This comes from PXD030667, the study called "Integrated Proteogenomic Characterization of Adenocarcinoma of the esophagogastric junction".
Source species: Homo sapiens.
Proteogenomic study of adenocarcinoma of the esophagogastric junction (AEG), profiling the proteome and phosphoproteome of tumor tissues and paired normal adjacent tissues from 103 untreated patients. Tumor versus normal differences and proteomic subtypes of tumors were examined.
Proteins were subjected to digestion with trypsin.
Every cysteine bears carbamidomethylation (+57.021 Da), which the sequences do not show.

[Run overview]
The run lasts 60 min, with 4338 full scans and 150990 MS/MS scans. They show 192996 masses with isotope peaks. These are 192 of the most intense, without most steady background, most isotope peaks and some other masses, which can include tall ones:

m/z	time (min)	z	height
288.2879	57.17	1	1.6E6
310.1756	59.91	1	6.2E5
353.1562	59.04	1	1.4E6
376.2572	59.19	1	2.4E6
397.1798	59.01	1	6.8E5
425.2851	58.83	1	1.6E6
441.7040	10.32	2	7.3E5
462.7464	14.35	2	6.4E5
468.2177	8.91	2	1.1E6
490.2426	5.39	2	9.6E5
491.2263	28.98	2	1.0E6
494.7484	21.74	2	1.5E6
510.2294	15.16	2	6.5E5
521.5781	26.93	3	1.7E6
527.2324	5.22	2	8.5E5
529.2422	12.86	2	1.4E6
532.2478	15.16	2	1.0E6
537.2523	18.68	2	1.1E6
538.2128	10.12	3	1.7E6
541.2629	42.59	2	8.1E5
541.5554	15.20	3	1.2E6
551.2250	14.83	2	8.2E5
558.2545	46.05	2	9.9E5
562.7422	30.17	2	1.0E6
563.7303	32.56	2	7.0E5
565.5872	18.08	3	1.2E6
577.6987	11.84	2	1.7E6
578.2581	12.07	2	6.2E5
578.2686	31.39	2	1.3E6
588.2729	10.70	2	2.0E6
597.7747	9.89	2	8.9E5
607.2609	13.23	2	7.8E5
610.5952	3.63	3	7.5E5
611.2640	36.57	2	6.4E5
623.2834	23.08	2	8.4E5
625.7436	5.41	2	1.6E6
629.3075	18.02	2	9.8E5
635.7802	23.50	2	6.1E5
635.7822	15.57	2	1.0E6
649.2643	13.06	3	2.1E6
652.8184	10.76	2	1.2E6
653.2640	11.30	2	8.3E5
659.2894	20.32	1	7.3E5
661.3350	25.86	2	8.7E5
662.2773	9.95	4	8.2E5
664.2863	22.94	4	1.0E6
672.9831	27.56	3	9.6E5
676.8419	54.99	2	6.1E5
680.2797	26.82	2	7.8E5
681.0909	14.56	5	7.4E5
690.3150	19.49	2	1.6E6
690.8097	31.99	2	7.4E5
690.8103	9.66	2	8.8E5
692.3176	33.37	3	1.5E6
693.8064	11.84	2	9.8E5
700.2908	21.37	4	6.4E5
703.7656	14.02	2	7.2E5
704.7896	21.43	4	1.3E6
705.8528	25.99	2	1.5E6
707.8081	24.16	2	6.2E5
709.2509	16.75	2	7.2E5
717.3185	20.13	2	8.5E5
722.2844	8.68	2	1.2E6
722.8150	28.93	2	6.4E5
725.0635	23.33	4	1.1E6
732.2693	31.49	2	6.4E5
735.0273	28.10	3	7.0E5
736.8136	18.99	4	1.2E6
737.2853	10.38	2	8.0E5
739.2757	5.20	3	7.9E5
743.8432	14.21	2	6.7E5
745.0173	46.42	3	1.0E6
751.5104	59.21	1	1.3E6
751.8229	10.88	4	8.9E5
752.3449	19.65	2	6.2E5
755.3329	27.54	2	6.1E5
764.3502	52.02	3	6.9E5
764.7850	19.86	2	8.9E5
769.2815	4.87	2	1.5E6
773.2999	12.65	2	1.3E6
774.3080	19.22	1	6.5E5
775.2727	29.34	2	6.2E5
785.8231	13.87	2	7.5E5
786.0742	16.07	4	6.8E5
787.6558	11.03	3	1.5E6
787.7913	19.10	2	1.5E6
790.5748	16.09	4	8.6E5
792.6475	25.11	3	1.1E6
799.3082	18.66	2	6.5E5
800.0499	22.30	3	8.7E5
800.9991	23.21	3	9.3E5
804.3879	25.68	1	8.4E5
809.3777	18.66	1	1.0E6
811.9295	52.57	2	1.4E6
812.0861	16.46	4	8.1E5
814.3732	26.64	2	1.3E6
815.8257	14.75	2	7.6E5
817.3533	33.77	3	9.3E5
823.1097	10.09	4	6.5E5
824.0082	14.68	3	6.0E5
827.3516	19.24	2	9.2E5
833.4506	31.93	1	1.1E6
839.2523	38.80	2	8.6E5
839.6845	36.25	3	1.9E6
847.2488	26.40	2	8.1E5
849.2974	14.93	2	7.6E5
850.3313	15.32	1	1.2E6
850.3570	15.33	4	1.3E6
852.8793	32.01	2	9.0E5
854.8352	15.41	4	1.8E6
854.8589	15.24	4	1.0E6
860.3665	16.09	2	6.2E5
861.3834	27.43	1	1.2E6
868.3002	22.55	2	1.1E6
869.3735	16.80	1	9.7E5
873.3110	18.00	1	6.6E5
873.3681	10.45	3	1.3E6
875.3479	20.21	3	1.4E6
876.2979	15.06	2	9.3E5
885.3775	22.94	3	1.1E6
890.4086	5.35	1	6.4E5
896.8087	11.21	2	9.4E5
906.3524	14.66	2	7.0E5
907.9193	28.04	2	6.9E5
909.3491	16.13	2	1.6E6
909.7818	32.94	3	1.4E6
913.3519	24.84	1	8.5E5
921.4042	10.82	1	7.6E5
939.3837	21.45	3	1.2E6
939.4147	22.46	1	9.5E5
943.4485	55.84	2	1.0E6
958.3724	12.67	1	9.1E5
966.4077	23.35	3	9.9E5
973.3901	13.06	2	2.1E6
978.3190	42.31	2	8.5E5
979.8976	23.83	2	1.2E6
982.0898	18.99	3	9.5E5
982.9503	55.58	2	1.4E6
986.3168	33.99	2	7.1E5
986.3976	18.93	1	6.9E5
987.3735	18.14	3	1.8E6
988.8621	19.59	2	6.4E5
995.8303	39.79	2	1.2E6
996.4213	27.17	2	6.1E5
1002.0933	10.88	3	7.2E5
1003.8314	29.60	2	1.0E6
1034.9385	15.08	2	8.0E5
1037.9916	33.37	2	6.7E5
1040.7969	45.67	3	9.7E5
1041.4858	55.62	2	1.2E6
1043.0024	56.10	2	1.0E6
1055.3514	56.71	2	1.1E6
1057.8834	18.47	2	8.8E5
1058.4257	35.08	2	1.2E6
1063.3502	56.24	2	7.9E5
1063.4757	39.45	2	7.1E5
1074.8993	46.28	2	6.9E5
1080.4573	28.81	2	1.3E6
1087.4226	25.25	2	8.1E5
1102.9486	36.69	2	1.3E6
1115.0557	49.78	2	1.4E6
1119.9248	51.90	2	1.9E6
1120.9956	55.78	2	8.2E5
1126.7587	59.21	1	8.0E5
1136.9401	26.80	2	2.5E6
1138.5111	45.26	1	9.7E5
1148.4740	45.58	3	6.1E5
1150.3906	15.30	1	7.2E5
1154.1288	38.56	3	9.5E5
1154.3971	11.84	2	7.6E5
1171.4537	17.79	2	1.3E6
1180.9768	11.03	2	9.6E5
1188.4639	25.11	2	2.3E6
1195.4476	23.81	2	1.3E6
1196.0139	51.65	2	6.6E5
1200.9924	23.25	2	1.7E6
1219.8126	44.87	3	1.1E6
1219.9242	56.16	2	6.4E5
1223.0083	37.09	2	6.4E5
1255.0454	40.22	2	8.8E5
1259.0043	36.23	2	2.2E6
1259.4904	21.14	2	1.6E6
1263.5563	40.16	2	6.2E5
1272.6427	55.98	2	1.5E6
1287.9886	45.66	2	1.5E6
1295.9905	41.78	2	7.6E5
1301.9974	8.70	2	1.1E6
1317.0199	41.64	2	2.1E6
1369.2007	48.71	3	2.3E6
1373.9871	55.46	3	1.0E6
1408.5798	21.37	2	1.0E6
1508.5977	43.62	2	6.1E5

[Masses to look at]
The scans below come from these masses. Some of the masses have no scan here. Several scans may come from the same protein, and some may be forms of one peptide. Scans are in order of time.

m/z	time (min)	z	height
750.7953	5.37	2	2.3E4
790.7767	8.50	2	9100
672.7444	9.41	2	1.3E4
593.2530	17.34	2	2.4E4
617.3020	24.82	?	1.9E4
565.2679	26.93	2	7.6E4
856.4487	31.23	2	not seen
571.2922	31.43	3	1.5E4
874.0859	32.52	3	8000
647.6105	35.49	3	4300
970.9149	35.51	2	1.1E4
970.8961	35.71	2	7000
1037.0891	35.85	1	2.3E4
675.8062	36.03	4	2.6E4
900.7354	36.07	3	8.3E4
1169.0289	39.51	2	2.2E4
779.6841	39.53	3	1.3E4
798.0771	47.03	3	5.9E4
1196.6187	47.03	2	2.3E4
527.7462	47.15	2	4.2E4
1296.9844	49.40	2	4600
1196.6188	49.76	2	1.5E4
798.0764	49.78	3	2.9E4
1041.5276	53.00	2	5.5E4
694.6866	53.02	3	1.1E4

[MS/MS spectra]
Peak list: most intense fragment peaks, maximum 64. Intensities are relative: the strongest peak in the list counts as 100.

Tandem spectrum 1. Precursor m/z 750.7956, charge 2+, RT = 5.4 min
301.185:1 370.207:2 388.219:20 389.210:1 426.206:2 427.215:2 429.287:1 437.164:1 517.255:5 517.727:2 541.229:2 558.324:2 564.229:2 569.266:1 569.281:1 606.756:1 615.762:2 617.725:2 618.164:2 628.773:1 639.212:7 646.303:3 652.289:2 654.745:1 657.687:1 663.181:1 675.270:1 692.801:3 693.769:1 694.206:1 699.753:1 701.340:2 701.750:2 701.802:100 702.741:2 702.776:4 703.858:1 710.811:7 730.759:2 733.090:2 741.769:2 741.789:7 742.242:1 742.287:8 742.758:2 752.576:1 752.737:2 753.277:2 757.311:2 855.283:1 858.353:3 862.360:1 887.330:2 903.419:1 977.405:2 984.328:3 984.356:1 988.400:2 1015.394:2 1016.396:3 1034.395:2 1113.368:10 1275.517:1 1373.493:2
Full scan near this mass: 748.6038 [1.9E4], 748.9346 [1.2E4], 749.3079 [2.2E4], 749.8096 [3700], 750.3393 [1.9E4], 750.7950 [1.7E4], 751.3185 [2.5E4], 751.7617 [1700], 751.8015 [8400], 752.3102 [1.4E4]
Sequences that fit:
1) RAS(+79.97)EDSEEEPSGK 0.90
From: MICAL-like protein 2 (MICALL2, Q8IY33)
Peak identities: y4-H2O+ at 370.207, y4+ at 388.219, b4-H3PO4+ at 426.206, y5+ at 517.255, b5+ at 639.212, y6+ at 646.303, precursor-H3PO4++ at 701.802, precursor-H2O++ at 741.789, precursor-NH3++ at 742.287, b7-H3PO4+ at 757.311, b7+ at 855.283, y9+ at 977.405, b8+ at 984.328, b9-H3PO4+ at 1015.394, b9+ at 1113.368

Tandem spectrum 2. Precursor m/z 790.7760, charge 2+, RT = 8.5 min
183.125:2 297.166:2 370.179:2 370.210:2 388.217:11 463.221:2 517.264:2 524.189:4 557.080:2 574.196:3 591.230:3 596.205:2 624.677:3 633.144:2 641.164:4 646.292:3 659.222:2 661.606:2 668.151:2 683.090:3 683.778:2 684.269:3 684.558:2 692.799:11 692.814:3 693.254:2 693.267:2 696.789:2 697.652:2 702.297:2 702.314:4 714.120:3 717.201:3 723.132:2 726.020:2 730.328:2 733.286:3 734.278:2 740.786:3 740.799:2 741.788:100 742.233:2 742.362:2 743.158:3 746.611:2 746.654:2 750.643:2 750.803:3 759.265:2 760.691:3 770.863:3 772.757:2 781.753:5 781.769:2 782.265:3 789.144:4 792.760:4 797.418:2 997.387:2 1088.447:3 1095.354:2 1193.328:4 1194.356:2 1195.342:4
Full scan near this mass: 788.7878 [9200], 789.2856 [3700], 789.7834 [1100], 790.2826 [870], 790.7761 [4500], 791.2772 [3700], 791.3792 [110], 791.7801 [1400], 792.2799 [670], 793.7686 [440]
Compared with scan 1, this peptide measures about 79.96 Da heavier. Shared peaks include that scan's y4+, y5+ and y6+. Shifted by that mass: scan 1's b9+ to 1193.328.
Sequences that fit:
1) RAS(+79.97)EDS(+79.97)EEEPSGK 0.90
From: MICAL-like protein 2 (MICALL2, Q8IY33)
Peak identities: b3-H3PO4+ at 297.166, y4-H2O+ at 370.210, y4+ at 388.217, y5+ at 517.264, b4+ at 524.189, y6+ at 646.292, precursor-H3PO4++ at 741.788, precursor-H2O++ at 781.769, precursor-NH3++ at 782.265, y10-H3PO4+ at 1088.447, b9-H3PO4+ at 1095.354, b9+ at 1193.328

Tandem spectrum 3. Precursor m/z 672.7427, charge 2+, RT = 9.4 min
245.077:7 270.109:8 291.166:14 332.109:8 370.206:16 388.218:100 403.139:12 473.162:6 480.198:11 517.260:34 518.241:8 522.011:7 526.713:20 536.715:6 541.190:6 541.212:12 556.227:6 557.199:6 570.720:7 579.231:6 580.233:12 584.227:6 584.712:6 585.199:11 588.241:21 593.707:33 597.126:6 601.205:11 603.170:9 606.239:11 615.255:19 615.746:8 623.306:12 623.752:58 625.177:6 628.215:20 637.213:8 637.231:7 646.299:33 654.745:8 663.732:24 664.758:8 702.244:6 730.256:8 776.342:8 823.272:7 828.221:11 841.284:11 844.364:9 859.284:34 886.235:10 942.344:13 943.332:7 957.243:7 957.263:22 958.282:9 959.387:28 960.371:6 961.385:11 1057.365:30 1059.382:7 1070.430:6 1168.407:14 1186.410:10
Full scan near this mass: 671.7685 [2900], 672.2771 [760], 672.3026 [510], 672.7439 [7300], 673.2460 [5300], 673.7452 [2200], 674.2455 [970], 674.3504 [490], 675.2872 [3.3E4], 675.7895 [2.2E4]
Relative to scan 1, the neutral mass is about 156.11 Da lighter. Shared peaks include that scan's y4+, y5+ and y6+. Shifted by that mass: that scan's b8+ to 828.221 (b7+ here), b9+ to 957.263 (b8+ here).
Sequences that fit:
1) ASEDS(+79.97)EEEPSGK 0.99
From: MICAL-like protein 2 (MICALL2, Q8IY33)
Peak identities: ED internal at 245.077, b3-H2O+ at 270.109, y3+ at 291.166, SED internal at 332.109, y4-H2O+ at 370.206, y4+ at 388.218, b4+ at 403.139, y9-H3PO4++ at 480.198, y5+ at 517.260, y10-H2O++ at 584.712, y10-NH3++ at 585.199, y11-H3PO4++ at 588.241, y10++ at 593.707, b6-H3PO4+ at 601.205, precursor-H3PO4++ at 623.752, y11-H2O++ at 628.215, y11++ at 637.231, y6+ at 646.299, precursor-H2O++ at 663.732, b7-H3PO4+ at 730.256, b7+ at 828.221, y8-H3PO4+ at 844.364, b8-H3PO4+ at 859.284, y8+ at 942.344, b8+ at 957.263, y9-H3PO4+ at 959.387, y9+ at 1057.365, y10-H2O+ at 1168.407, y10+ at 1186.410

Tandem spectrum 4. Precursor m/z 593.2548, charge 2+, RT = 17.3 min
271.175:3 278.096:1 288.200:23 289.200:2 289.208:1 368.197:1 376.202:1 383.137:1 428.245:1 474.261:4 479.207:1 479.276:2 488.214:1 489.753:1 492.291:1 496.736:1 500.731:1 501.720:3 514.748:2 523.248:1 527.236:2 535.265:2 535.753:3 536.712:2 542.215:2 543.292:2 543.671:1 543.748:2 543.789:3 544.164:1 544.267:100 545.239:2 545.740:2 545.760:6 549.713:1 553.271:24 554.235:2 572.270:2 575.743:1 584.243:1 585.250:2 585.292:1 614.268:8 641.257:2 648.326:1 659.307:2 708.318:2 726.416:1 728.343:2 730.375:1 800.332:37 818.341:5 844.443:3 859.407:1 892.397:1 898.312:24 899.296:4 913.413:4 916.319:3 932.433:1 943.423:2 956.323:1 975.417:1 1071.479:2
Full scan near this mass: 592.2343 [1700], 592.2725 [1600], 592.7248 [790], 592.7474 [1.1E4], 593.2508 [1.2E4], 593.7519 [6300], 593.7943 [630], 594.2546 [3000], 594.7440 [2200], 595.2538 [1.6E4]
Sequences that fit:
1) LRCDS(+79.97)ADLR 0.99
From: Bcl-2-associated transcription factor 1 (BCLAF1, Q9NYF8)
Peak identities: y2-NH3+ at 271.175, y2+ at 288.200, b6-H2O++ at 383.137, y4+ at 474.261, b4-H2O+ at 527.236, y8++ at 536.712, y5-H3PO4+ at 543.292, precursor-H3PO4++ at 544.267, b4+ at 545.239, precursor-H2O++ at 584.243, b5-H3PO4+ at 614.268, y5+ at 641.257, b7-H3PO4+ at 800.332, y7-H3PO4+ at 818.341, b7+ at 898.312, y7-NH3+ at 899.296, b8-H3PO4+ at 913.413, y7+ at 916.319

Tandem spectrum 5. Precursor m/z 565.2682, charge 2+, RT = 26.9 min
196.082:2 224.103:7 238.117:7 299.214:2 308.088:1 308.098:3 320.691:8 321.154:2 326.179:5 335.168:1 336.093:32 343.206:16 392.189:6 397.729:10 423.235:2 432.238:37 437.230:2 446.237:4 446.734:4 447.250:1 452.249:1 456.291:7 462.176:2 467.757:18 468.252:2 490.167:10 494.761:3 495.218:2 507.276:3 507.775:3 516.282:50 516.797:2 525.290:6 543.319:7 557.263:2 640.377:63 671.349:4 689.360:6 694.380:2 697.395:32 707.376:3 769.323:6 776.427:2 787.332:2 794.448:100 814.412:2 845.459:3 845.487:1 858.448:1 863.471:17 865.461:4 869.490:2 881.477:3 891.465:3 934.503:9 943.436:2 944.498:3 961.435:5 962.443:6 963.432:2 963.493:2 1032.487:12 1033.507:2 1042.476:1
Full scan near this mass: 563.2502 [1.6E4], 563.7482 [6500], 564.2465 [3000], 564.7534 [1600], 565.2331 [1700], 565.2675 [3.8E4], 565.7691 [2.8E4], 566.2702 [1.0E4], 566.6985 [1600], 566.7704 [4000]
Sequences that fit:
1) PAS(+79.97)PGPSLPAR 0.99
From: MICAL-like protein 2 (MICALL2, Q8IY33)
Peak identities: b3-H3PO4+ at 238.117, a3+ at 308.098, y6++ at 320.691, y3-NH3+ at 326.179, b4-H3PO4+ at 335.168, b3+ at 336.093, y3+ at 343.206, b5-H3PO4+ at 392.189, y8++ at 397.729, y9-H3PO4++ at 432.238, PGPSL internal at 452.249, y4+ at 456.291, y10-H3PO4++ at 467.757, b5+ at 490.167, precursor-H3PO4++ at 516.282, y5+ at 543.319, y6+ at 640.377, b8-H3PO4+ at 689.360, y7+ at 697.395, b8-H2O+ at 769.323, y8-H2O+ at 776.427, b8+ at 787.332, y8+ at 794.448, y9-H3PO4+ at 863.471, y10-H3PO4+ at 934.503, y9-H2O+ at 943.436, y9+ at 961.435, y9+ isotope at 962.443, y10+ at 1032.487

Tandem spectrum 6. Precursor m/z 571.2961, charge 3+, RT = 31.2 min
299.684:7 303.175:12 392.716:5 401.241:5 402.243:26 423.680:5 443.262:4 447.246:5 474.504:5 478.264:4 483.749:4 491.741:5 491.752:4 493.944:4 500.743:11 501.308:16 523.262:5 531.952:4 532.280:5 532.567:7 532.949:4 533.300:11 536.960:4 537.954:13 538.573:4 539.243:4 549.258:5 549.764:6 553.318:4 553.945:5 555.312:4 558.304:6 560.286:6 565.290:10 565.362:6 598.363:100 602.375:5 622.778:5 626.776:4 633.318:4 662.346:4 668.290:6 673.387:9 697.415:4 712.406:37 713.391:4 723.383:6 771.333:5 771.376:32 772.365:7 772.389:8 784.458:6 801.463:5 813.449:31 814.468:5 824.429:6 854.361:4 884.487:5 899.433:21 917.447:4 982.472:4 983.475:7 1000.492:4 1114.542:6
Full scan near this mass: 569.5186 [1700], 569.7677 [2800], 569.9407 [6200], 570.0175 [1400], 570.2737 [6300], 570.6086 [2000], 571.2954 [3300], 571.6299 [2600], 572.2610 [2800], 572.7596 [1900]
Sequences that fit:
1) KPPLS(+79.97)PAQTNPVVQR 0.99
From: MICAL-like protein 2 (MICALL2, Q8IY33)
Peak identities: y5++ at 299.684, y2+ at 303.175, y3+ at 402.243, b9-H2O++ at 491.741, b9++ at 500.743, y4+ at 501.308, b10-NH3++ at 549.258, b10-NH3++ isotope at 549.764, precursor-H2O+++ at 565.290, y5+ at 598.363, y6+ at 712.406, b7+ at 771.376, b8-H3PO4+ at 801.463, y7+ at 813.449, b8+ at 899.433, b9-H2O+ at 982.472, b9+ at 1000.492

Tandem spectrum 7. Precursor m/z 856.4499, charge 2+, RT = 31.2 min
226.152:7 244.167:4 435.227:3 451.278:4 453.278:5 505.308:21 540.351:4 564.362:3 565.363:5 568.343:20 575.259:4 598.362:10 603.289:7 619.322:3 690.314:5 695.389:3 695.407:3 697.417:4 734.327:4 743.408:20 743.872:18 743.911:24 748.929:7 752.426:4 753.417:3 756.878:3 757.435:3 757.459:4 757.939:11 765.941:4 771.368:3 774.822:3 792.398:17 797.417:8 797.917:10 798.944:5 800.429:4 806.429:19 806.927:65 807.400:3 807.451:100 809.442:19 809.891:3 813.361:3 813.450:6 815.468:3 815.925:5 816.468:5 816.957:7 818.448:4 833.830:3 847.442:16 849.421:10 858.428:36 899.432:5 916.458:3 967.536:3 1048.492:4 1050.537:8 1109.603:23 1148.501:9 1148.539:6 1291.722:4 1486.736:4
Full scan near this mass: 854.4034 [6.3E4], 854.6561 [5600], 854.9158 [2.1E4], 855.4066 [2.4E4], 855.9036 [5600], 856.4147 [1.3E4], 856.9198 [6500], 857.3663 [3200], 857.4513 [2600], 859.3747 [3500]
The same neutral mass as scan 6, in a different charge state and at about the same time. Recurring here: scan 6's b7+, b8+, y5+ and y7+.
Sequences that fit:
1) KPPLS(+79.97)PAQTNPVVQR 0.99
From: MICAL-like protein 2 (MICALL2, Q8IY33)
Peak identities: b2+ at 226.152, b5-H3PO4+ at 505.308, y5+ at 598.362, b5+ at 603.289, y6-NH3+ at 695.389, y14-H3PO4++ at 743.408, y13++ at 743.872, y14-H3PO4++ isotope at 743.911, b7+ at 771.368, y14++ at 792.398, precursor-H3PO4++ at 807.451, y7+ at 813.450, precursor-H2O++ at 847.442, b8+ at 899.432, y10+ at 1109.603, y12-H3PO4+ at 1291.722, y13+ at 1486.736

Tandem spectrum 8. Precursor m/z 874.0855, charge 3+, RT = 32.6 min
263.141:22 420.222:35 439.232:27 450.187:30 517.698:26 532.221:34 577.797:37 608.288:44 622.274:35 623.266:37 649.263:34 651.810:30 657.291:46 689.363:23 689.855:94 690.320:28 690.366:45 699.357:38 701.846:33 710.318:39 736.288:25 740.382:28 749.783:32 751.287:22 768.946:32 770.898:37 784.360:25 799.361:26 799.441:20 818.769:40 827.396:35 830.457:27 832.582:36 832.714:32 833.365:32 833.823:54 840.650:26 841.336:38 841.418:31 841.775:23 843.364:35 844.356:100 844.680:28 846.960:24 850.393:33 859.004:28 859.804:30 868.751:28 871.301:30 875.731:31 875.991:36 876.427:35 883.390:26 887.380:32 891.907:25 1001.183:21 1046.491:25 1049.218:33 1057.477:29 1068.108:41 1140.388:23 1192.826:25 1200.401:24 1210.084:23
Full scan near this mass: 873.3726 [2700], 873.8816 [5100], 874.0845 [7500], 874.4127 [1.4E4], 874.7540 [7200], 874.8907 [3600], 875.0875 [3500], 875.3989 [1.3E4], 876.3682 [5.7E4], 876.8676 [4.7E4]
Sequences that fit:
1) S(+79.97)RSPLDKDTYPPSASVVGASVGGHR 0.40
2) SRS(+79.97)PLDKDTYPPSASVVGASVGGHR 0.15
Too few site-determining ions to place the modification firmly.
From: RNA-binding protein 15 (RBM15, Q96T37), if the peptide is right
Peak identities (first sequence): y9++ at 420.222, b9-NH3++ at 532.221, b10++ at 622.274, y15++ at 689.363, b12-H2O++ at 710.318, b6+ at 736.288, y8+ at 740.382, y16++ at 770.898, b15-NH3++ at 833.365, precursor-H3PO4+++ at 841.418

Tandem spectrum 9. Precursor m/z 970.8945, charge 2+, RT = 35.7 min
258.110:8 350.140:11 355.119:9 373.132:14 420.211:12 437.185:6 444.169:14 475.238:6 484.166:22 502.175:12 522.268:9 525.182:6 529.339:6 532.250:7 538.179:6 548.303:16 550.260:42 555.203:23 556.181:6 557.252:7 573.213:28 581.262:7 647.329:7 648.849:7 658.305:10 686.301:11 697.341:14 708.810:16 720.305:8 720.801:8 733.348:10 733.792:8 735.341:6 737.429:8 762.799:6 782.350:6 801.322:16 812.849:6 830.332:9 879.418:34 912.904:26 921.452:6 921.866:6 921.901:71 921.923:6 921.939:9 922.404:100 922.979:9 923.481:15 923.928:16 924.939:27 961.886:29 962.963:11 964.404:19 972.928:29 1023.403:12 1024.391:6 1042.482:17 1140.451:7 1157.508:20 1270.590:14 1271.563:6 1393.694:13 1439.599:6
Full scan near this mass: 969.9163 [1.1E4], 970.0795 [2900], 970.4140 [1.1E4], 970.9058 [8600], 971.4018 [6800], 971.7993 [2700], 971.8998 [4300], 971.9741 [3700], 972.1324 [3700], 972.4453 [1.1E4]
Sequences that fit:
1) EDQEALDYFS(+79.97)DKESGK 0.98
From: Bcl-2-associated transcription factor 1 (BCLAF1, Q9NYF8)
Peak identities: QE internal at 258.110, b3-H2O+ at 355.119, b3+ at 373.132, y4+ at 420.211, DQEA internal at 444.169, b4-H2O+ at 484.166, b4+ at 502.175, y5+ at 548.303, b5-H2O+ at 555.203, b5-NH3+ at 556.181, b5+ at 573.213, a6+ at 658.305, b6+ at 686.301, y12++ at 720.305, y12++ isotope at 720.801, b7+ at 801.322, y7+ at 830.332, y8-H3PO4+ at 879.418, precursor-H3PO4++ at 921.901, precursor-H3PO4++ isotope at 922.404, precursor-H2O++ at 961.886, b8+ at 964.404, y9-H3PO4+ at 1042.482, y9+ at 1140.451, y10-H3PO4+ at 1157.508, y11-H3PO4+ at 1270.590, y12+ at 1439.599

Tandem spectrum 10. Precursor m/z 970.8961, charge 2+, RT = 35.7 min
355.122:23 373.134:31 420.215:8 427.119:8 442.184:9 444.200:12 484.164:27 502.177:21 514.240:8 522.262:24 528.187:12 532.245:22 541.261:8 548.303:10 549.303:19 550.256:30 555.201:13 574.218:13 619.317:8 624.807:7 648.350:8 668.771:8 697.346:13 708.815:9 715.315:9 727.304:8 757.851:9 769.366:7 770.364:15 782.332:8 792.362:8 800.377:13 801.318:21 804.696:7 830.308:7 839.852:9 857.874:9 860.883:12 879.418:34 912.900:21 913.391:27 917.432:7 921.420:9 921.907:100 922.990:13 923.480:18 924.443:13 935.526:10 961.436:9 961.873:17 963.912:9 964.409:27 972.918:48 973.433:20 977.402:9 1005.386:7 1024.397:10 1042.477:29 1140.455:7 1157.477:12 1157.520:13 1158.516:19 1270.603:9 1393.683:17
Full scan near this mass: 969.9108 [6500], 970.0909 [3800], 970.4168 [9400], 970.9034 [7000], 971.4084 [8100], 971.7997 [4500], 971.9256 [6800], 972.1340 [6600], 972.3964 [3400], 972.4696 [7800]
The same precursor as scan 9 and at about the same time. Recurring here: scan 9's b3+, b4+, b7+, y4+, y5+ and y9+.
Sequences that fit:
1) EDQEALDYFS(+79.97)DKESGK 0.98
From: Bcl-2-associated transcription factor 1 (BCLAF1, Q9NYF8)
Peak identities: b3-H2O+ at 355.122, b3+ at 373.134, y4+ at 420.215, b4-H2O+ at 484.164, b4+ at 502.177, y5+ at 548.303, b5-H2O+ at 555.201, b7+ at 801.318, y14-H2O++ at 839.852, y8-H3PO4+ at 879.418, precursor-H3PO4++ at 921.907, precursor-H2O++ at 961.873, y8+ at 977.402, y9-H3PO4+ at 1042.477, y9+ at 1140.455, y10-H3PO4+ at 1157.520, y11-H3PO4+ at 1270.603

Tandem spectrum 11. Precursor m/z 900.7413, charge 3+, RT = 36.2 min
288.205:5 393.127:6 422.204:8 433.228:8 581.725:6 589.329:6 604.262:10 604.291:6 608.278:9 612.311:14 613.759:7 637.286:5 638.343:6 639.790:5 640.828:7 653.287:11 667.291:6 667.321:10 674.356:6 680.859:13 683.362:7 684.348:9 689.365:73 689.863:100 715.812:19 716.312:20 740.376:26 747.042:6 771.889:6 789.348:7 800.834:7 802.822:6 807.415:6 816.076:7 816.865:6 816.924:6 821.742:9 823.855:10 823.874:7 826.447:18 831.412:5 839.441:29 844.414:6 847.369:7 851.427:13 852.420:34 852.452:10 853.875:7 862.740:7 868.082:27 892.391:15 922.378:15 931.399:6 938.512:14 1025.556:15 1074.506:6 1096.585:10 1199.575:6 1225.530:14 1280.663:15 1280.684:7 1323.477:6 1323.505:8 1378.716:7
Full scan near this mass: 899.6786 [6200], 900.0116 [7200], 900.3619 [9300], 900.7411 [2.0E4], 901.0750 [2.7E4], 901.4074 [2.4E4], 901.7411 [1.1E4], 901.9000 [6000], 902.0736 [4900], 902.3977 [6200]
Sequences that fit:
1) S(+79.97)RS(+79.97)PLDKDTYPPSASVVGASVGGHR 0.85
From: RNA-binding protein 15 (RBM15, Q96T37)
Peak identities: b3-H3PO4+ at 393.127, y6+ at 612.311, y14++ at 640.828, y15-NH3++ at 680.859, y7+ at 683.362, y15++ at 689.365, y15++ isotope at 689.863, y8+ at 740.376, b14-H3PO4++ at 789.348, b13++ at 802.822, y9+ at 839.441, precursor-H3PO4+++ at 868.082, b16-H2O++ at 922.378, b16++ at 931.399, y10+ at 938.512, y11+ at 1025.556, y12+ at 1096.585, b10-H3PO4+ at 1225.530, y14+ at 1280.663, b10+ at 1323.505

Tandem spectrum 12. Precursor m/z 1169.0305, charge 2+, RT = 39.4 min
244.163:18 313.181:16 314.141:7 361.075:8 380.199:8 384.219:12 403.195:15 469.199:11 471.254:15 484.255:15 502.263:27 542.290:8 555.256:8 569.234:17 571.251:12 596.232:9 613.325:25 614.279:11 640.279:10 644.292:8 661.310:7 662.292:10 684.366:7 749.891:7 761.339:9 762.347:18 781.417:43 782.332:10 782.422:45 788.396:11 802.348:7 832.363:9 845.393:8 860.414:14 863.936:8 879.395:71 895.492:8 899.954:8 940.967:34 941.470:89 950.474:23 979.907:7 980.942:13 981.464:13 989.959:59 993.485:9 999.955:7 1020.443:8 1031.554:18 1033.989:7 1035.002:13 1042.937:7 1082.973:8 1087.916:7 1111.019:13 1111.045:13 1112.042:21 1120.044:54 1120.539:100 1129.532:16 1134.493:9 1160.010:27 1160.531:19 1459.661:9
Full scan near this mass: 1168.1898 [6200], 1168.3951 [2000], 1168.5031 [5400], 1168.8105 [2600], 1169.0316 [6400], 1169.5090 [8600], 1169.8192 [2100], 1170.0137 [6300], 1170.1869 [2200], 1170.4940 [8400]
Sequences that fit:
1) ATGEPGTFVCTSHLPAAASAS(+79.97)PK 0.95
From: MICAL-like protein 2 (MICALL2, Q8IY33)
Peak identities: y2+ at 244.163, y3-H3PO4+ at 313.181, y4-H3PO4+ at 384.219, PGTF internal at 403.195, y5-H3PO4+ at 471.254, PGTFV internal at 502.263, y6-H3PO4+ at 542.290, y5+ at 569.234, y7-H3PO4+ at 613.325, b7+ at 614.279, y6+ at 640.279, PGTFVC internal at 662.292, y8-H3PO4+ at 684.366, b8+ at 761.339, y9-H3PO4+ at 781.417, y8+ at 782.332, b9+ at 860.414, y17-H3PO4++ at 863.936, y9+ at 879.395, y19-H3PO4++ at 940.967, y19-H2O++ at 980.942, y19-NH3++ at 981.464, y19++ at 989.959, b10+ at 1020.443, y11-H3PO4+ at 1031.554, y21-H3PO4++ at 1033.989, y21++ at 1082.973, precursor-H3PO4++ at 1120.044, precursor-H3PO4++ isotope at 1120.539, y11+ at 1129.532, precursor-H2O++ at 1160.010, precursor-NH3++ at 1160.531, y14-H2O+ at 1459.661

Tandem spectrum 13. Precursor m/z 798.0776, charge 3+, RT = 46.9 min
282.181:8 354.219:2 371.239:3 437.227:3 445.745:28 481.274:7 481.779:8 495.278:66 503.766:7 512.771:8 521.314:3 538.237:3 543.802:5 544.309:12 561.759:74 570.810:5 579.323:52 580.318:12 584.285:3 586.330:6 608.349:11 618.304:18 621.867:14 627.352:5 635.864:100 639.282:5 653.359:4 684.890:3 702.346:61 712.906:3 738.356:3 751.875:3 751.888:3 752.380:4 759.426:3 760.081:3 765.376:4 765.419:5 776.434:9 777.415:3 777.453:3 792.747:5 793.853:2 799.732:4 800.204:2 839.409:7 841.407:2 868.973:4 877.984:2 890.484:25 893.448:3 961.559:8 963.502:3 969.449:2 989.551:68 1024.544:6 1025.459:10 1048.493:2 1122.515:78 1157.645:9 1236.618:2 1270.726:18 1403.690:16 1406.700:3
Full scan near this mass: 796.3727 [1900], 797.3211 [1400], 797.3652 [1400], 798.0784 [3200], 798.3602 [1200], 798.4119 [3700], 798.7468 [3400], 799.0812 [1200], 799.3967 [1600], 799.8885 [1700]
Sequences that fit:
1) PGRPLSPANVPALPGETVTS(+79.97)PVR 0.98
From: MICAL-like protein 2 (MICALL2, Q8IY33)
Peak identities: PAL internal at 282.181, y3-NH3+ at 354.219, y3+ at 371.239, b9-NH3++ at 437.227, b9++ at 445.745, b10++ at 495.278, y10-H3PO4++ at 512.771, b5+ at 521.314, y4+ at 538.237, b11++ at 543.802, y10++ at 561.759, b12-NH3++ at 570.810, b12++ at 579.323, b6+ at 608.349, y11++ at 618.304, b13-NH3++ at 627.352, b13++ at 635.864, y5+ at 639.282, y13-H3PO4++ at 653.359, y13++ at 702.346, b15++ at 712.906, y6+ at 738.356, y14++ at 751.888, b8-NH3+ at 759.426, precursor-H3PO4+++ at 765.419, b8+ at 776.434, b16++ at 777.415, y7+ at 839.409, b18-NH3++ at 868.973, b9+ at 890.484, a10+ at 961.559, b10+ at 989.551, y10-H3PO4+ at 1024.544, y9+ at 1025.459, y10+ at 1122.515, b12+ at 1157.645, b13+ at 1270.726, y13+ at 1403.690

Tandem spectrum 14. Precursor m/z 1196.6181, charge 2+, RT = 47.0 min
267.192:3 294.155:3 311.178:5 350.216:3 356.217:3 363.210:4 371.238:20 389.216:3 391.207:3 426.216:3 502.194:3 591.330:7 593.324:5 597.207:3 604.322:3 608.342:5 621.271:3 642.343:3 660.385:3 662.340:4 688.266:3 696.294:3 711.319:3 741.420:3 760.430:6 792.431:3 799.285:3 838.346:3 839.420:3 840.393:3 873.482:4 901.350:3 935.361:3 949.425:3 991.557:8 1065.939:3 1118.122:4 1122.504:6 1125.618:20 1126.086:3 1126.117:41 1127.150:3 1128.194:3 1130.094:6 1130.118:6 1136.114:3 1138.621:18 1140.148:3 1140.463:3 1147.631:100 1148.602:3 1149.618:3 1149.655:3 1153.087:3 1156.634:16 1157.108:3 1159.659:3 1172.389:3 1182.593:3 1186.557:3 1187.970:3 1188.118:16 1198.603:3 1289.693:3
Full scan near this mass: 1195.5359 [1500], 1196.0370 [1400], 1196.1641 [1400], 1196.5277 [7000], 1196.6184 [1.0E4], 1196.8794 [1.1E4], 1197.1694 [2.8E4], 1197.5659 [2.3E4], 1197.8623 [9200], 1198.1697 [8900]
Sequences that fit:
1) PGRPLSPANVPALPGETVTS(+79.97)PVR 0.40
From: MICAL-like protein 2 (MICALL2, Q8IY33), if the peptide is right
Peak identities: b3-NH3+ at 294.155, b3+ at 311.178, y3+ at 371.238, b4-NH3+ at 391.207, b6-NH3+ at 591.330, b6+ at 608.342, y5-H2O+ at 621.271, y7-H3PO4+ at 741.420, y10+ at 1122.504, precursor-H3PO4++ at 1147.631, precursor-NH3++ at 1188.118

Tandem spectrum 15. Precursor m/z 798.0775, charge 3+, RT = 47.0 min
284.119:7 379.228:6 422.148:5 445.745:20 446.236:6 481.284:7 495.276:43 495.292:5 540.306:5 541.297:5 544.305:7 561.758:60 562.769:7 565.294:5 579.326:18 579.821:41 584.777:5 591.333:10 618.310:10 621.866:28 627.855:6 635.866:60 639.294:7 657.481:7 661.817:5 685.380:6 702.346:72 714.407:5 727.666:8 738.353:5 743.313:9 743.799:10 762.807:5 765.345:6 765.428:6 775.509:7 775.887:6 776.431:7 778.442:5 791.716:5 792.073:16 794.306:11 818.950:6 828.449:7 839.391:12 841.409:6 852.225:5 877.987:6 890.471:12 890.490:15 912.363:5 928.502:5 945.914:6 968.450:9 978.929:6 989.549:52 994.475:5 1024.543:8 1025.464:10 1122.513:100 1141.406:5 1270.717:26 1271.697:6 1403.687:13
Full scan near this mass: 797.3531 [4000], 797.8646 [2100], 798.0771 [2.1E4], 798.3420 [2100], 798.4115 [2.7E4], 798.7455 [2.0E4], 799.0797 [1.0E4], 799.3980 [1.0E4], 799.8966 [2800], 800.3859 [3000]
The same precursor as scan 13 and at about the same time. Recurring here: scan 13's y6+, y7+, y9+, y10+, y10++, y11++, y13+ and y13++.
Sequences that fit:
1) PGRPLSPANVPALPGETVTS(+79.97)PVR 0.80
2) PGRPLSPANVPALPGETVT(+79.97)SPVR 0.10
Too few site-determining ions to place the modification firmly.
From: MICAL-like protein 2 (MICALL2, Q8IY33)
Peak identities (first sequence): b9++ at 445.745, b10++ at 495.276, y10++ at 561.758, PALPGE internal at 565.294, b12++ at 579.326, b6-NH3+ at 591.333, y11++ at 618.310, b13++ at 635.866, y5+ at 639.294, y13++ at 702.346, y6+ at 738.353, precursor-H3PO4+++ at 765.428, b8+ at 776.431, precursor-H2O+++ at 792.073, b17-H2O++ at 818.950, y7+ at 839.391, b9+ at 890.490, y8+ at 968.450, b10+ at 989.549, y10-H3PO4+ at 1024.543, y9+ at 1025.464, y10+ at 1122.513, b13+ at 1270.717, y13+ at 1403.687

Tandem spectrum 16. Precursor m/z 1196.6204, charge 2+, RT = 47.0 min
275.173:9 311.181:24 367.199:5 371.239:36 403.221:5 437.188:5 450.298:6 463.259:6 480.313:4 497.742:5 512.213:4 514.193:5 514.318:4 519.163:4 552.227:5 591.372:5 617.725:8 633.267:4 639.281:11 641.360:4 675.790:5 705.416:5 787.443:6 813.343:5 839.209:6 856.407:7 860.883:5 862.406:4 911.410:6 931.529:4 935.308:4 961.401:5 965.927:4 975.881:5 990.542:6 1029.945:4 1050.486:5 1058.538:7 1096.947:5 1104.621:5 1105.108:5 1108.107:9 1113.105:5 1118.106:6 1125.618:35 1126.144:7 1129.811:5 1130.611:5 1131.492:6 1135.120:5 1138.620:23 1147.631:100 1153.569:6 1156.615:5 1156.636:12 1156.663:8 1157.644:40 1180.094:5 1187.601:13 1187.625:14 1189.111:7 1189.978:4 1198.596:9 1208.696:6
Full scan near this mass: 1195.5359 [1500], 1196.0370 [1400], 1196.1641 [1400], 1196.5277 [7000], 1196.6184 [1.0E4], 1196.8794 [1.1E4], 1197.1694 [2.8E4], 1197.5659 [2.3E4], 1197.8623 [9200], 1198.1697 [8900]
Sequences that fit: none found

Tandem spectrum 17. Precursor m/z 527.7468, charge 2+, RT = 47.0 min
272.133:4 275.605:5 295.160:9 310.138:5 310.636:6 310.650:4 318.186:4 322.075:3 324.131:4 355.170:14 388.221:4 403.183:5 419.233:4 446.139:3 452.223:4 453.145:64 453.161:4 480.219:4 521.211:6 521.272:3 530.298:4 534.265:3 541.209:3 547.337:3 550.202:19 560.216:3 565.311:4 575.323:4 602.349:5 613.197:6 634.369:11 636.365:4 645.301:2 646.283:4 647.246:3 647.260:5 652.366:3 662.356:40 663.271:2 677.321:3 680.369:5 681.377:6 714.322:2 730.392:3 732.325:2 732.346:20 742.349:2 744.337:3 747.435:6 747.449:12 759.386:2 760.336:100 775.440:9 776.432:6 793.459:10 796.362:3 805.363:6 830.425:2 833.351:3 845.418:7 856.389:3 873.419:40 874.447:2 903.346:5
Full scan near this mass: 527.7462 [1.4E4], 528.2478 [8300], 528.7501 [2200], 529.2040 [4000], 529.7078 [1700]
Sequences that fit:
1) DRT(+79.97)PPLLY 0.99
From: RNA-binding protein 15 (RBM15, Q96T37)
Peak identities: b2+ at 272.133, b4++ at 275.605, y2+ at 295.160, b5++ at 324.131, b3-H3PO4+ at 355.170, b7-H3PO4++ at 388.221, b4-H3PO4+ at 452.223, b3+ at 453.145, b4+ at 550.202, y5+ at 602.349, b5+ at 647.260, b6-H3PO4+ at 662.356, a6+ at 732.346, b6+ at 760.336, b7-H3PO4+ at 775.440, b7-NH3+ at 856.389, b7+ at 873.419

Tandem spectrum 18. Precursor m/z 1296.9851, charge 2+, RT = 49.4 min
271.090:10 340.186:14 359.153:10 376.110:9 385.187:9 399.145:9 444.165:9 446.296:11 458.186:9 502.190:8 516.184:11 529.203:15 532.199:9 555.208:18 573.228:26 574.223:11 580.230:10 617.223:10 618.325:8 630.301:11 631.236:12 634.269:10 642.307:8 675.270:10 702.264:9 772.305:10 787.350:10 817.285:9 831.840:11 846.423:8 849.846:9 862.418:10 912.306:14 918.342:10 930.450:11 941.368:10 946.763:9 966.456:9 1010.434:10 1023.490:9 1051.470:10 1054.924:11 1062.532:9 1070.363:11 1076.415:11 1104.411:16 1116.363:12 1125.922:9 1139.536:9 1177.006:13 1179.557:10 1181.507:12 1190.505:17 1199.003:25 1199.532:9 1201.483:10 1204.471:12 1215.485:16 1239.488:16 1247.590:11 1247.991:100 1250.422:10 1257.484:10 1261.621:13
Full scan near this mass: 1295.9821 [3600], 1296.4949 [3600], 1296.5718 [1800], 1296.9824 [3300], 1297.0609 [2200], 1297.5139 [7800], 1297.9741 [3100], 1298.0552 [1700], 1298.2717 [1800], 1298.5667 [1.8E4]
Sequences that fit:
1) AEGEWEDQEALDYFS(+79.97)DKES(+79.97)GK 0.35
2) AEGEWEDQEALDY(+79.97)FSDKES(+79.97)GK 0.20
3) AEGEWEDQEALDY(+79.97)FS(+79.97)DKESGK 0.05
Too few site-determining ions to place the modification firmly.
From: Bcl-2-associated transcription factor 1 (BCLAF1, Q9NYF8), if the peptide is right
Peak identities (first sequence): b5+ at 573.228, b6+ at 702.264, b7+ at 817.285, y17-H3PO4++ at 1054.924, precursor-H3PO4++ at 1247.991

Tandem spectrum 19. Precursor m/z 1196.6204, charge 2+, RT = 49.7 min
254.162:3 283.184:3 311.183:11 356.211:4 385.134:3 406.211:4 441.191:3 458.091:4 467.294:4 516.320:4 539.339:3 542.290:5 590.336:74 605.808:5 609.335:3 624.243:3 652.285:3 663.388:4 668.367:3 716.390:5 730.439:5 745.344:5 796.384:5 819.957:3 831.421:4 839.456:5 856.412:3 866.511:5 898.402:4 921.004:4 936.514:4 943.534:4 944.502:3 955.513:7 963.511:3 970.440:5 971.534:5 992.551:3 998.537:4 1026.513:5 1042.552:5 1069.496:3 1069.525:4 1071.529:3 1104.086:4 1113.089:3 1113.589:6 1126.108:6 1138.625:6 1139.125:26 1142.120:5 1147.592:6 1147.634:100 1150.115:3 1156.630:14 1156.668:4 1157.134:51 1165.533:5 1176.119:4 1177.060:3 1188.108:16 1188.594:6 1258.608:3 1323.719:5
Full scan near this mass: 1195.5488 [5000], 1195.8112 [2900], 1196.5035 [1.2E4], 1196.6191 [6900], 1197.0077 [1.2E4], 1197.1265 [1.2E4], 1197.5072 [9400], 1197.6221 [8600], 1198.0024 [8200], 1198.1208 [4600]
Sequences that fit:
1) PGRPLS(+79.97)PANVPALPGETVTSPVR 0.70
From: MICAL-like protein 2 (MICALL2, Q8IY33), if the peptide is right
Peak identities: RP internal at 254.162, a3+ at 283.184, b3+ at 311.183, y5-NH3+ at 542.290, b6-H3PO4+ at 590.336, b8+ at 856.412, b9+ at 970.440, b10-H3PO4+ at 971.534, y20-H3PO4++ at 992.551, y10+ at 1042.552, b10+ at 1069.525, y11-NH3+ at 1138.625, precursor-H3PO4++ at 1147.634, precursor-NH3++ at 1188.108, y13+ at 1323.719

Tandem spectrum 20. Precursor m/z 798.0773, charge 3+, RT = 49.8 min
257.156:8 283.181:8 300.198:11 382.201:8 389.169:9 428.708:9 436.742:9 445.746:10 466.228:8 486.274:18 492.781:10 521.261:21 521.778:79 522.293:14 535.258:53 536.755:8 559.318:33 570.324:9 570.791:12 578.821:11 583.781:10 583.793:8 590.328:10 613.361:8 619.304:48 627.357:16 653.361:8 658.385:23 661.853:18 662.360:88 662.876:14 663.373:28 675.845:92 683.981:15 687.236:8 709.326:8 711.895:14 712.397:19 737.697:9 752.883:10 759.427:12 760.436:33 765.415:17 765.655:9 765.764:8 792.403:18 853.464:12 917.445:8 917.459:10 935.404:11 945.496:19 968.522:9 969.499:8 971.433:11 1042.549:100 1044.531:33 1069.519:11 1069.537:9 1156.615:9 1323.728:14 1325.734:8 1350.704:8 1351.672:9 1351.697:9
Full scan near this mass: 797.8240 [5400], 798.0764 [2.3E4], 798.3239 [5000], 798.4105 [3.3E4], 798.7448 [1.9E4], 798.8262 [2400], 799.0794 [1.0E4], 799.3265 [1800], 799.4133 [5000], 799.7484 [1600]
Sequences that fit:
1) PGRPLS(+79.97)PANVPALPGETVTSPVR 0.99
From: MICAL-like protein 2 (MICALL2, Q8IY33)
Peak identities: y2-NH3+ at 257.156, b8++ at 428.708, b9-H3PO4++ at 436.742, b10-H3PO4++ at 486.274, y10++ at 521.778, b10++ at 535.258, y5+ at 559.318, b12-H3PO4++ at 570.324, b11++ at 583.793, b12++ at 619.304, y13-H2O++ at 653.361, y6+ at 658.385, y13++ at 662.360, b13++ at 675.845, y14++ at 711.895, y14++ isotope at 712.397, b15++ at 752.883, y7+ at 759.427, precursor-H3PO4+++ at 765.415, precursor-NH3+++ at 792.403, b18++ at 917.459, y9+ at 945.496, y10+ at 1042.549, b10+ at 1069.519, y13+ at 1323.728, b13+ at 1350.704, b13+ isotope at 1351.697

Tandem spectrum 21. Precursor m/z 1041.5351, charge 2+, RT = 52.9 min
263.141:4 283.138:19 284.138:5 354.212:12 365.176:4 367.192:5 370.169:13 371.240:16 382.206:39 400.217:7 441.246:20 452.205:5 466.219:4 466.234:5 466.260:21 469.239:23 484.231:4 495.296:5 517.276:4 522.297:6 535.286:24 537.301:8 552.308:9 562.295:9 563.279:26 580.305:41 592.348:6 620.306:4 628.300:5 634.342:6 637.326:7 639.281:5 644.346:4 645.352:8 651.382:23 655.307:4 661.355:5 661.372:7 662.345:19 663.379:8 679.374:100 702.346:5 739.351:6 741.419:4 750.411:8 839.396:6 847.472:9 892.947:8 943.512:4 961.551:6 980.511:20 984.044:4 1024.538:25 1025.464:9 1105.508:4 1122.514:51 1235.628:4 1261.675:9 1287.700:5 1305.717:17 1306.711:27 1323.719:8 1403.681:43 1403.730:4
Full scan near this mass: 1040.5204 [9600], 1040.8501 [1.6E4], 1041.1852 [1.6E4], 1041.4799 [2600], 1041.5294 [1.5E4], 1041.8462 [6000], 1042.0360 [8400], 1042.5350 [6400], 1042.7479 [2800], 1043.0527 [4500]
Against scan 13, the neutral mass is about 310.16 Da lighter. The peaks in common include scan 13's y3+, y5+, y7+, y9+, y10+, y13+ and y13++. Moved by the same mass: scan 13's b12+ to 847.472 (b9+ here).
Sequences that fit:
1) PLSPANVPALPGETVTS(+79.97)PVR 0.85
2) PLSPANVPALPGETVT(+79.97)SPVR 0.10
Too few site-determining ions to place the modification firmly.
From: MICAL-like protein 2 (MICALL2, Q8IY33)
Peak identities (first sequence): PAN internal at 283.138, y3-NH3+ at 354.212, SPAN internal at 370.169, y3+ at 371.240, PANV internal at 382.206, b5+ at 466.260, a6+ at 552.308, b6-H2O+ at 562.295, b6-NH3+ at 563.279, b6+ at 580.305, y5+ at 639.281, a7+ at 651.382, b7-H2O+ at 661.355, b7-NH3+ at 662.345, b7+ at 679.374, y13++ at 702.346, y7-H3PO4+ at 741.419, y7+ at 839.396, b9+ at 847.472, y17++ at 892.947, b10-NH3+ at 943.512, y10-H3PO4+ at 1024.538, y9+ at 1025.464, y10+ at 1122.514, y13-H3PO4+ at 1305.717, y13-H3PO4+ isotope at 1306.711, y13+ at 1403.681

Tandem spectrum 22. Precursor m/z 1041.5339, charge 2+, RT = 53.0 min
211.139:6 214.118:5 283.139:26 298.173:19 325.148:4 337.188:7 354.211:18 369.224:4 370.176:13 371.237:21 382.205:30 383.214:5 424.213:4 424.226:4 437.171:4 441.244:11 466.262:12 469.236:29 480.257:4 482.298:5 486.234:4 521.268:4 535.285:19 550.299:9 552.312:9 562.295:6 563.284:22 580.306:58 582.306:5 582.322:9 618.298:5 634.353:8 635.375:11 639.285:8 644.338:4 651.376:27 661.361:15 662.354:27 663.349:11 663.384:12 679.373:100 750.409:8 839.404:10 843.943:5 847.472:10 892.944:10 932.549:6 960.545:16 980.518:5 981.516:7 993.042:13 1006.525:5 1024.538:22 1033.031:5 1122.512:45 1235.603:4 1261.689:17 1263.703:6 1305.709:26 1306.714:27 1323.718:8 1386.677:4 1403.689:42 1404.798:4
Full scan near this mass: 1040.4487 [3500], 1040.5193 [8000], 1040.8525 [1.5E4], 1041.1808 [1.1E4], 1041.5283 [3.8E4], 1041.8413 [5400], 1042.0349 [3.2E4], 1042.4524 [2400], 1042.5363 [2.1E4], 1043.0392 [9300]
Same precursor as scan 21 and at about the same time. The peaks in common include scan 21's b7+, b9+, y3+, y5+, y7+, y10+, y13+ and y17++.
Sequences that fit:
1) PLSPANVPALPGETVTS(+79.97)PVR 0.75
2) PLSPANVPALPGETVT(+79.97)SPVR 0.10
Too few site-determining ions to place the modification firmly.
From: MICAL-like protein 2 (MICALL2, Q8IY33)
Peak identities (first sequence): b2+ at 211.139, NV internal at 214.118, PAN internal at 283.139, b3+ at 298.173, y3-NH3+ at 354.211, y3+ at 371.237, PANV internal at 382.205, b5+ at 466.262, PANVPA internal at 550.299, a6+ at 552.312, b6-H2O+ at 562.295, b6-NH3+ at 563.284, b6+ at 580.306, y11++ at 618.298, y5+ at 639.285, a7+ at 651.376, b7-H2O+ at 661.361, b7-NH3+ at 662.354, b7+ at 679.373, y7+ at 839.404, y17-H3PO4++ at 843.943, b9+ at 847.472, y17++ at 892.944, a10+ at 932.549, b10+ at 960.545, y10-H3PO4+ at 1024.538, precursor-NH3++ at 1033.031, y10+ at 1122.512, y11+ at 1235.603, y13-H3PO4+ at 1305.709, y13-H3PO4+ isotope at 1306.714, y13-NH3+ at 1386.677, y13+ at 1403.689, y14-H3PO4+ at 1404.798

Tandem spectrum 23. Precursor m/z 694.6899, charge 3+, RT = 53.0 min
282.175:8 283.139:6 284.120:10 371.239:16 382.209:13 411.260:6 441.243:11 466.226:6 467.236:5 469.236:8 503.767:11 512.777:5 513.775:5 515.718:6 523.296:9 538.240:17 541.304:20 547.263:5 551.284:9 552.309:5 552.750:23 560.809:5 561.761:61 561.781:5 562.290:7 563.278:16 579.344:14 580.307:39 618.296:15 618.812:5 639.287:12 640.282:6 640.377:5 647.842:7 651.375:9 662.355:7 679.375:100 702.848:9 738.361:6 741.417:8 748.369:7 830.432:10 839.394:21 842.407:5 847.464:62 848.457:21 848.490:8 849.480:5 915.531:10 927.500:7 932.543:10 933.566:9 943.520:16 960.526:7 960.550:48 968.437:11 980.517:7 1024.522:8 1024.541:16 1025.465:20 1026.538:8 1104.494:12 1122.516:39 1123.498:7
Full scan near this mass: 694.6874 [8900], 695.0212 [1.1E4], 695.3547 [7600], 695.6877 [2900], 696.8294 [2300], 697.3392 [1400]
The same neutral mass as scan 21, in a different charge state and at about the same time. Shared peaks include scan 21's b6+, b7+, b9+, y3+, y5+, y7+, y9+ and y10+.
Sequences that fit:
1) PLSPANVPALPGETVTS(+79.97)PVR 0.95
From: MICAL-like protein 2 (MICALL2, Q8IY33)
Peak identities: PAN internal at 283.139, y3+ at 371.239, PANV internal at 382.209, y10-H3PO4++ at 512.777, y4+ at 538.240, y5-H3PO4+ at 541.304, a6+ at 552.309, y10-H2O++ at 552.750, y10++ at 561.761, b6-H2O+ at 562.290, b6-NH3+ at 563.278, b6+ at 580.307, y11++ at 618.296, y5+ at 639.287, y6-H3PO4+ at 640.377, b7-NH3+ at 662.355, b7+ at 679.375, y6+ at 738.361, y7-H3PO4+ at 741.417, b9-NH3+ at 830.432, y7+ at 839.394, b9+ at 847.464, y9-H3PO4+ at 927.500, b10-NH3+ at 943.520, b10+ at 960.550, y8+ at 968.437, y10-H3PO4+ at 1024.541, y9+ at 1025.465, y10-H2O+ at 1104.494, y10+ at 1122.516

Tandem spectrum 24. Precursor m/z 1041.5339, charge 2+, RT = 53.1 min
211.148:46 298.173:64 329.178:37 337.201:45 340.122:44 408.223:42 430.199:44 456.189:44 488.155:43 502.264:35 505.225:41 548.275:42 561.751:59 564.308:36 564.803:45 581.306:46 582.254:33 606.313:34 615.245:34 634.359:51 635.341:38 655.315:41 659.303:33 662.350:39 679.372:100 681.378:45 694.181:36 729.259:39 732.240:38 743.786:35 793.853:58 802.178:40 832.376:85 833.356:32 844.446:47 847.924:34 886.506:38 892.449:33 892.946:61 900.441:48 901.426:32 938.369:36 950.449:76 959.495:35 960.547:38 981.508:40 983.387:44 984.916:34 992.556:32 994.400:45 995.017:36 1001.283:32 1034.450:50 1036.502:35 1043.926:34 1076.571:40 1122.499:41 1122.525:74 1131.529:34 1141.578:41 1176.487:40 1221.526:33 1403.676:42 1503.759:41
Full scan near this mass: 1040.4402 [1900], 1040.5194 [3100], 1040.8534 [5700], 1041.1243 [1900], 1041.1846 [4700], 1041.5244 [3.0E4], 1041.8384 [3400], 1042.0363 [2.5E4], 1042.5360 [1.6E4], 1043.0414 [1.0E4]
Sequences that fit: unknown

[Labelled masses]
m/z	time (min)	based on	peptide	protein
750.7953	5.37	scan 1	RAS(+79.97)EDSEEEPSGK	MICALL2
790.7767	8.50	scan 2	RAS(+79.97)EDS(+79.97)EEEPSGK	MICALL2
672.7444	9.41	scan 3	ASEDS(+79.97)EEEPSGK	MICALL2
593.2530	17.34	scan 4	LRCDS(+79.97)ADLR	BCLAF1
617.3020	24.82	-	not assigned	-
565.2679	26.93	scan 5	PAS(+79.97)PGPSLPAR	MICALL2
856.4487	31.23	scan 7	KPPLS(+79.97)PAQTNPVVQR	MICALL2
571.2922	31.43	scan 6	KPPLS(+79.97)PAQTNPVVQR	MICALL2
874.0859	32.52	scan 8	S(+79.97)RSPLDKDTYPPSASVVGASVGGHR (only a guess)	RBM15, if the peptide is right
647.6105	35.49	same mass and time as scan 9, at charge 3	EDQEALDYFS(+79.97)DKESGK	BCLAF1
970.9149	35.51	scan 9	EDQEALDYFS(+79.97)DKESGK	BCLAF1
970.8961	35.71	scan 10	EDQEALDYFS(+79.97)DKESGK	BCLAF1
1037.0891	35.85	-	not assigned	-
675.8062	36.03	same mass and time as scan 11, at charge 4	S(+79.97)RS(+79.97)PLDKDTYPPSASVVGASVGGHR	RBM15
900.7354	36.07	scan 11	S(+79.97)RS(+79.97)PLDKDTYPPSASVVGASVGGHR	RBM15
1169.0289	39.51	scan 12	ATGEPGTFVCTSHLPAAASAS(+79.97)PK	MICALL2
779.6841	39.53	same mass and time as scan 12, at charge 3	ATGEPGTFVCTSHLPAAASAS(+79.97)PK	MICALL2
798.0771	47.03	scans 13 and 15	PGRPLSPANVPALPGETVTS(+79.97)PVR	MICALL2
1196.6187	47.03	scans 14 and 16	PGRPLSPANVPALPGETVTS(+79.97)PVR (only a guess)	MICALL2, if the peptide is right
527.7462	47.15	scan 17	DRT(+79.97)PPLLY	RBM15
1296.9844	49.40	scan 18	AEGEWEDQEALDYFS(+79.97)DKES(+79.97)GK (only a guess)	BCLAF1, if the peptide is right
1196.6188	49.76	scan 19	PGRPLS(+79.97)PANVPALPGETVTSPVR (uncertain)	MICALL2, if the peptide is right
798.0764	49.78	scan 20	PGRPLS(+79.97)PANVPALPGETVTSPVR	MICALL2
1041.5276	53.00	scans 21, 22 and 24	PLSPANVPALPGETVTS(+79.97)PVR (site uncertain)	MICALL2
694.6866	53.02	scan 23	PLSPANVPALPGETVTS(+79.97)PVR	MICALL2

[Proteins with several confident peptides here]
- Scans 1, 2, 3, 5, 6, 7, 12, 13, 15, 20, 21, 22 and 23: 7 peptides of MICAL-like protein 2 (MICALL2, Q8IY33). These scans cover residues 120-132, 149-163, 229-251, 647-657 and 707-729 of its 904 residues. Scans 14 and 19 may belong here too.
- Scans 4, 9 and 10: 2 peptides of Bcl-2-associated transcription factor 1 (BCLAF1, Q9NYF8). These scans cover residues 376-391 and 686-694 of its 920 residues. Scan 18 may belong here too.
- Scans 11 and 17: 2 peptides of RNA-binding protein 15 (RBM15, Q96T37). These scans cover residues 257-281 and 566-573 of its 977 residues. Scan 8 may belong here too.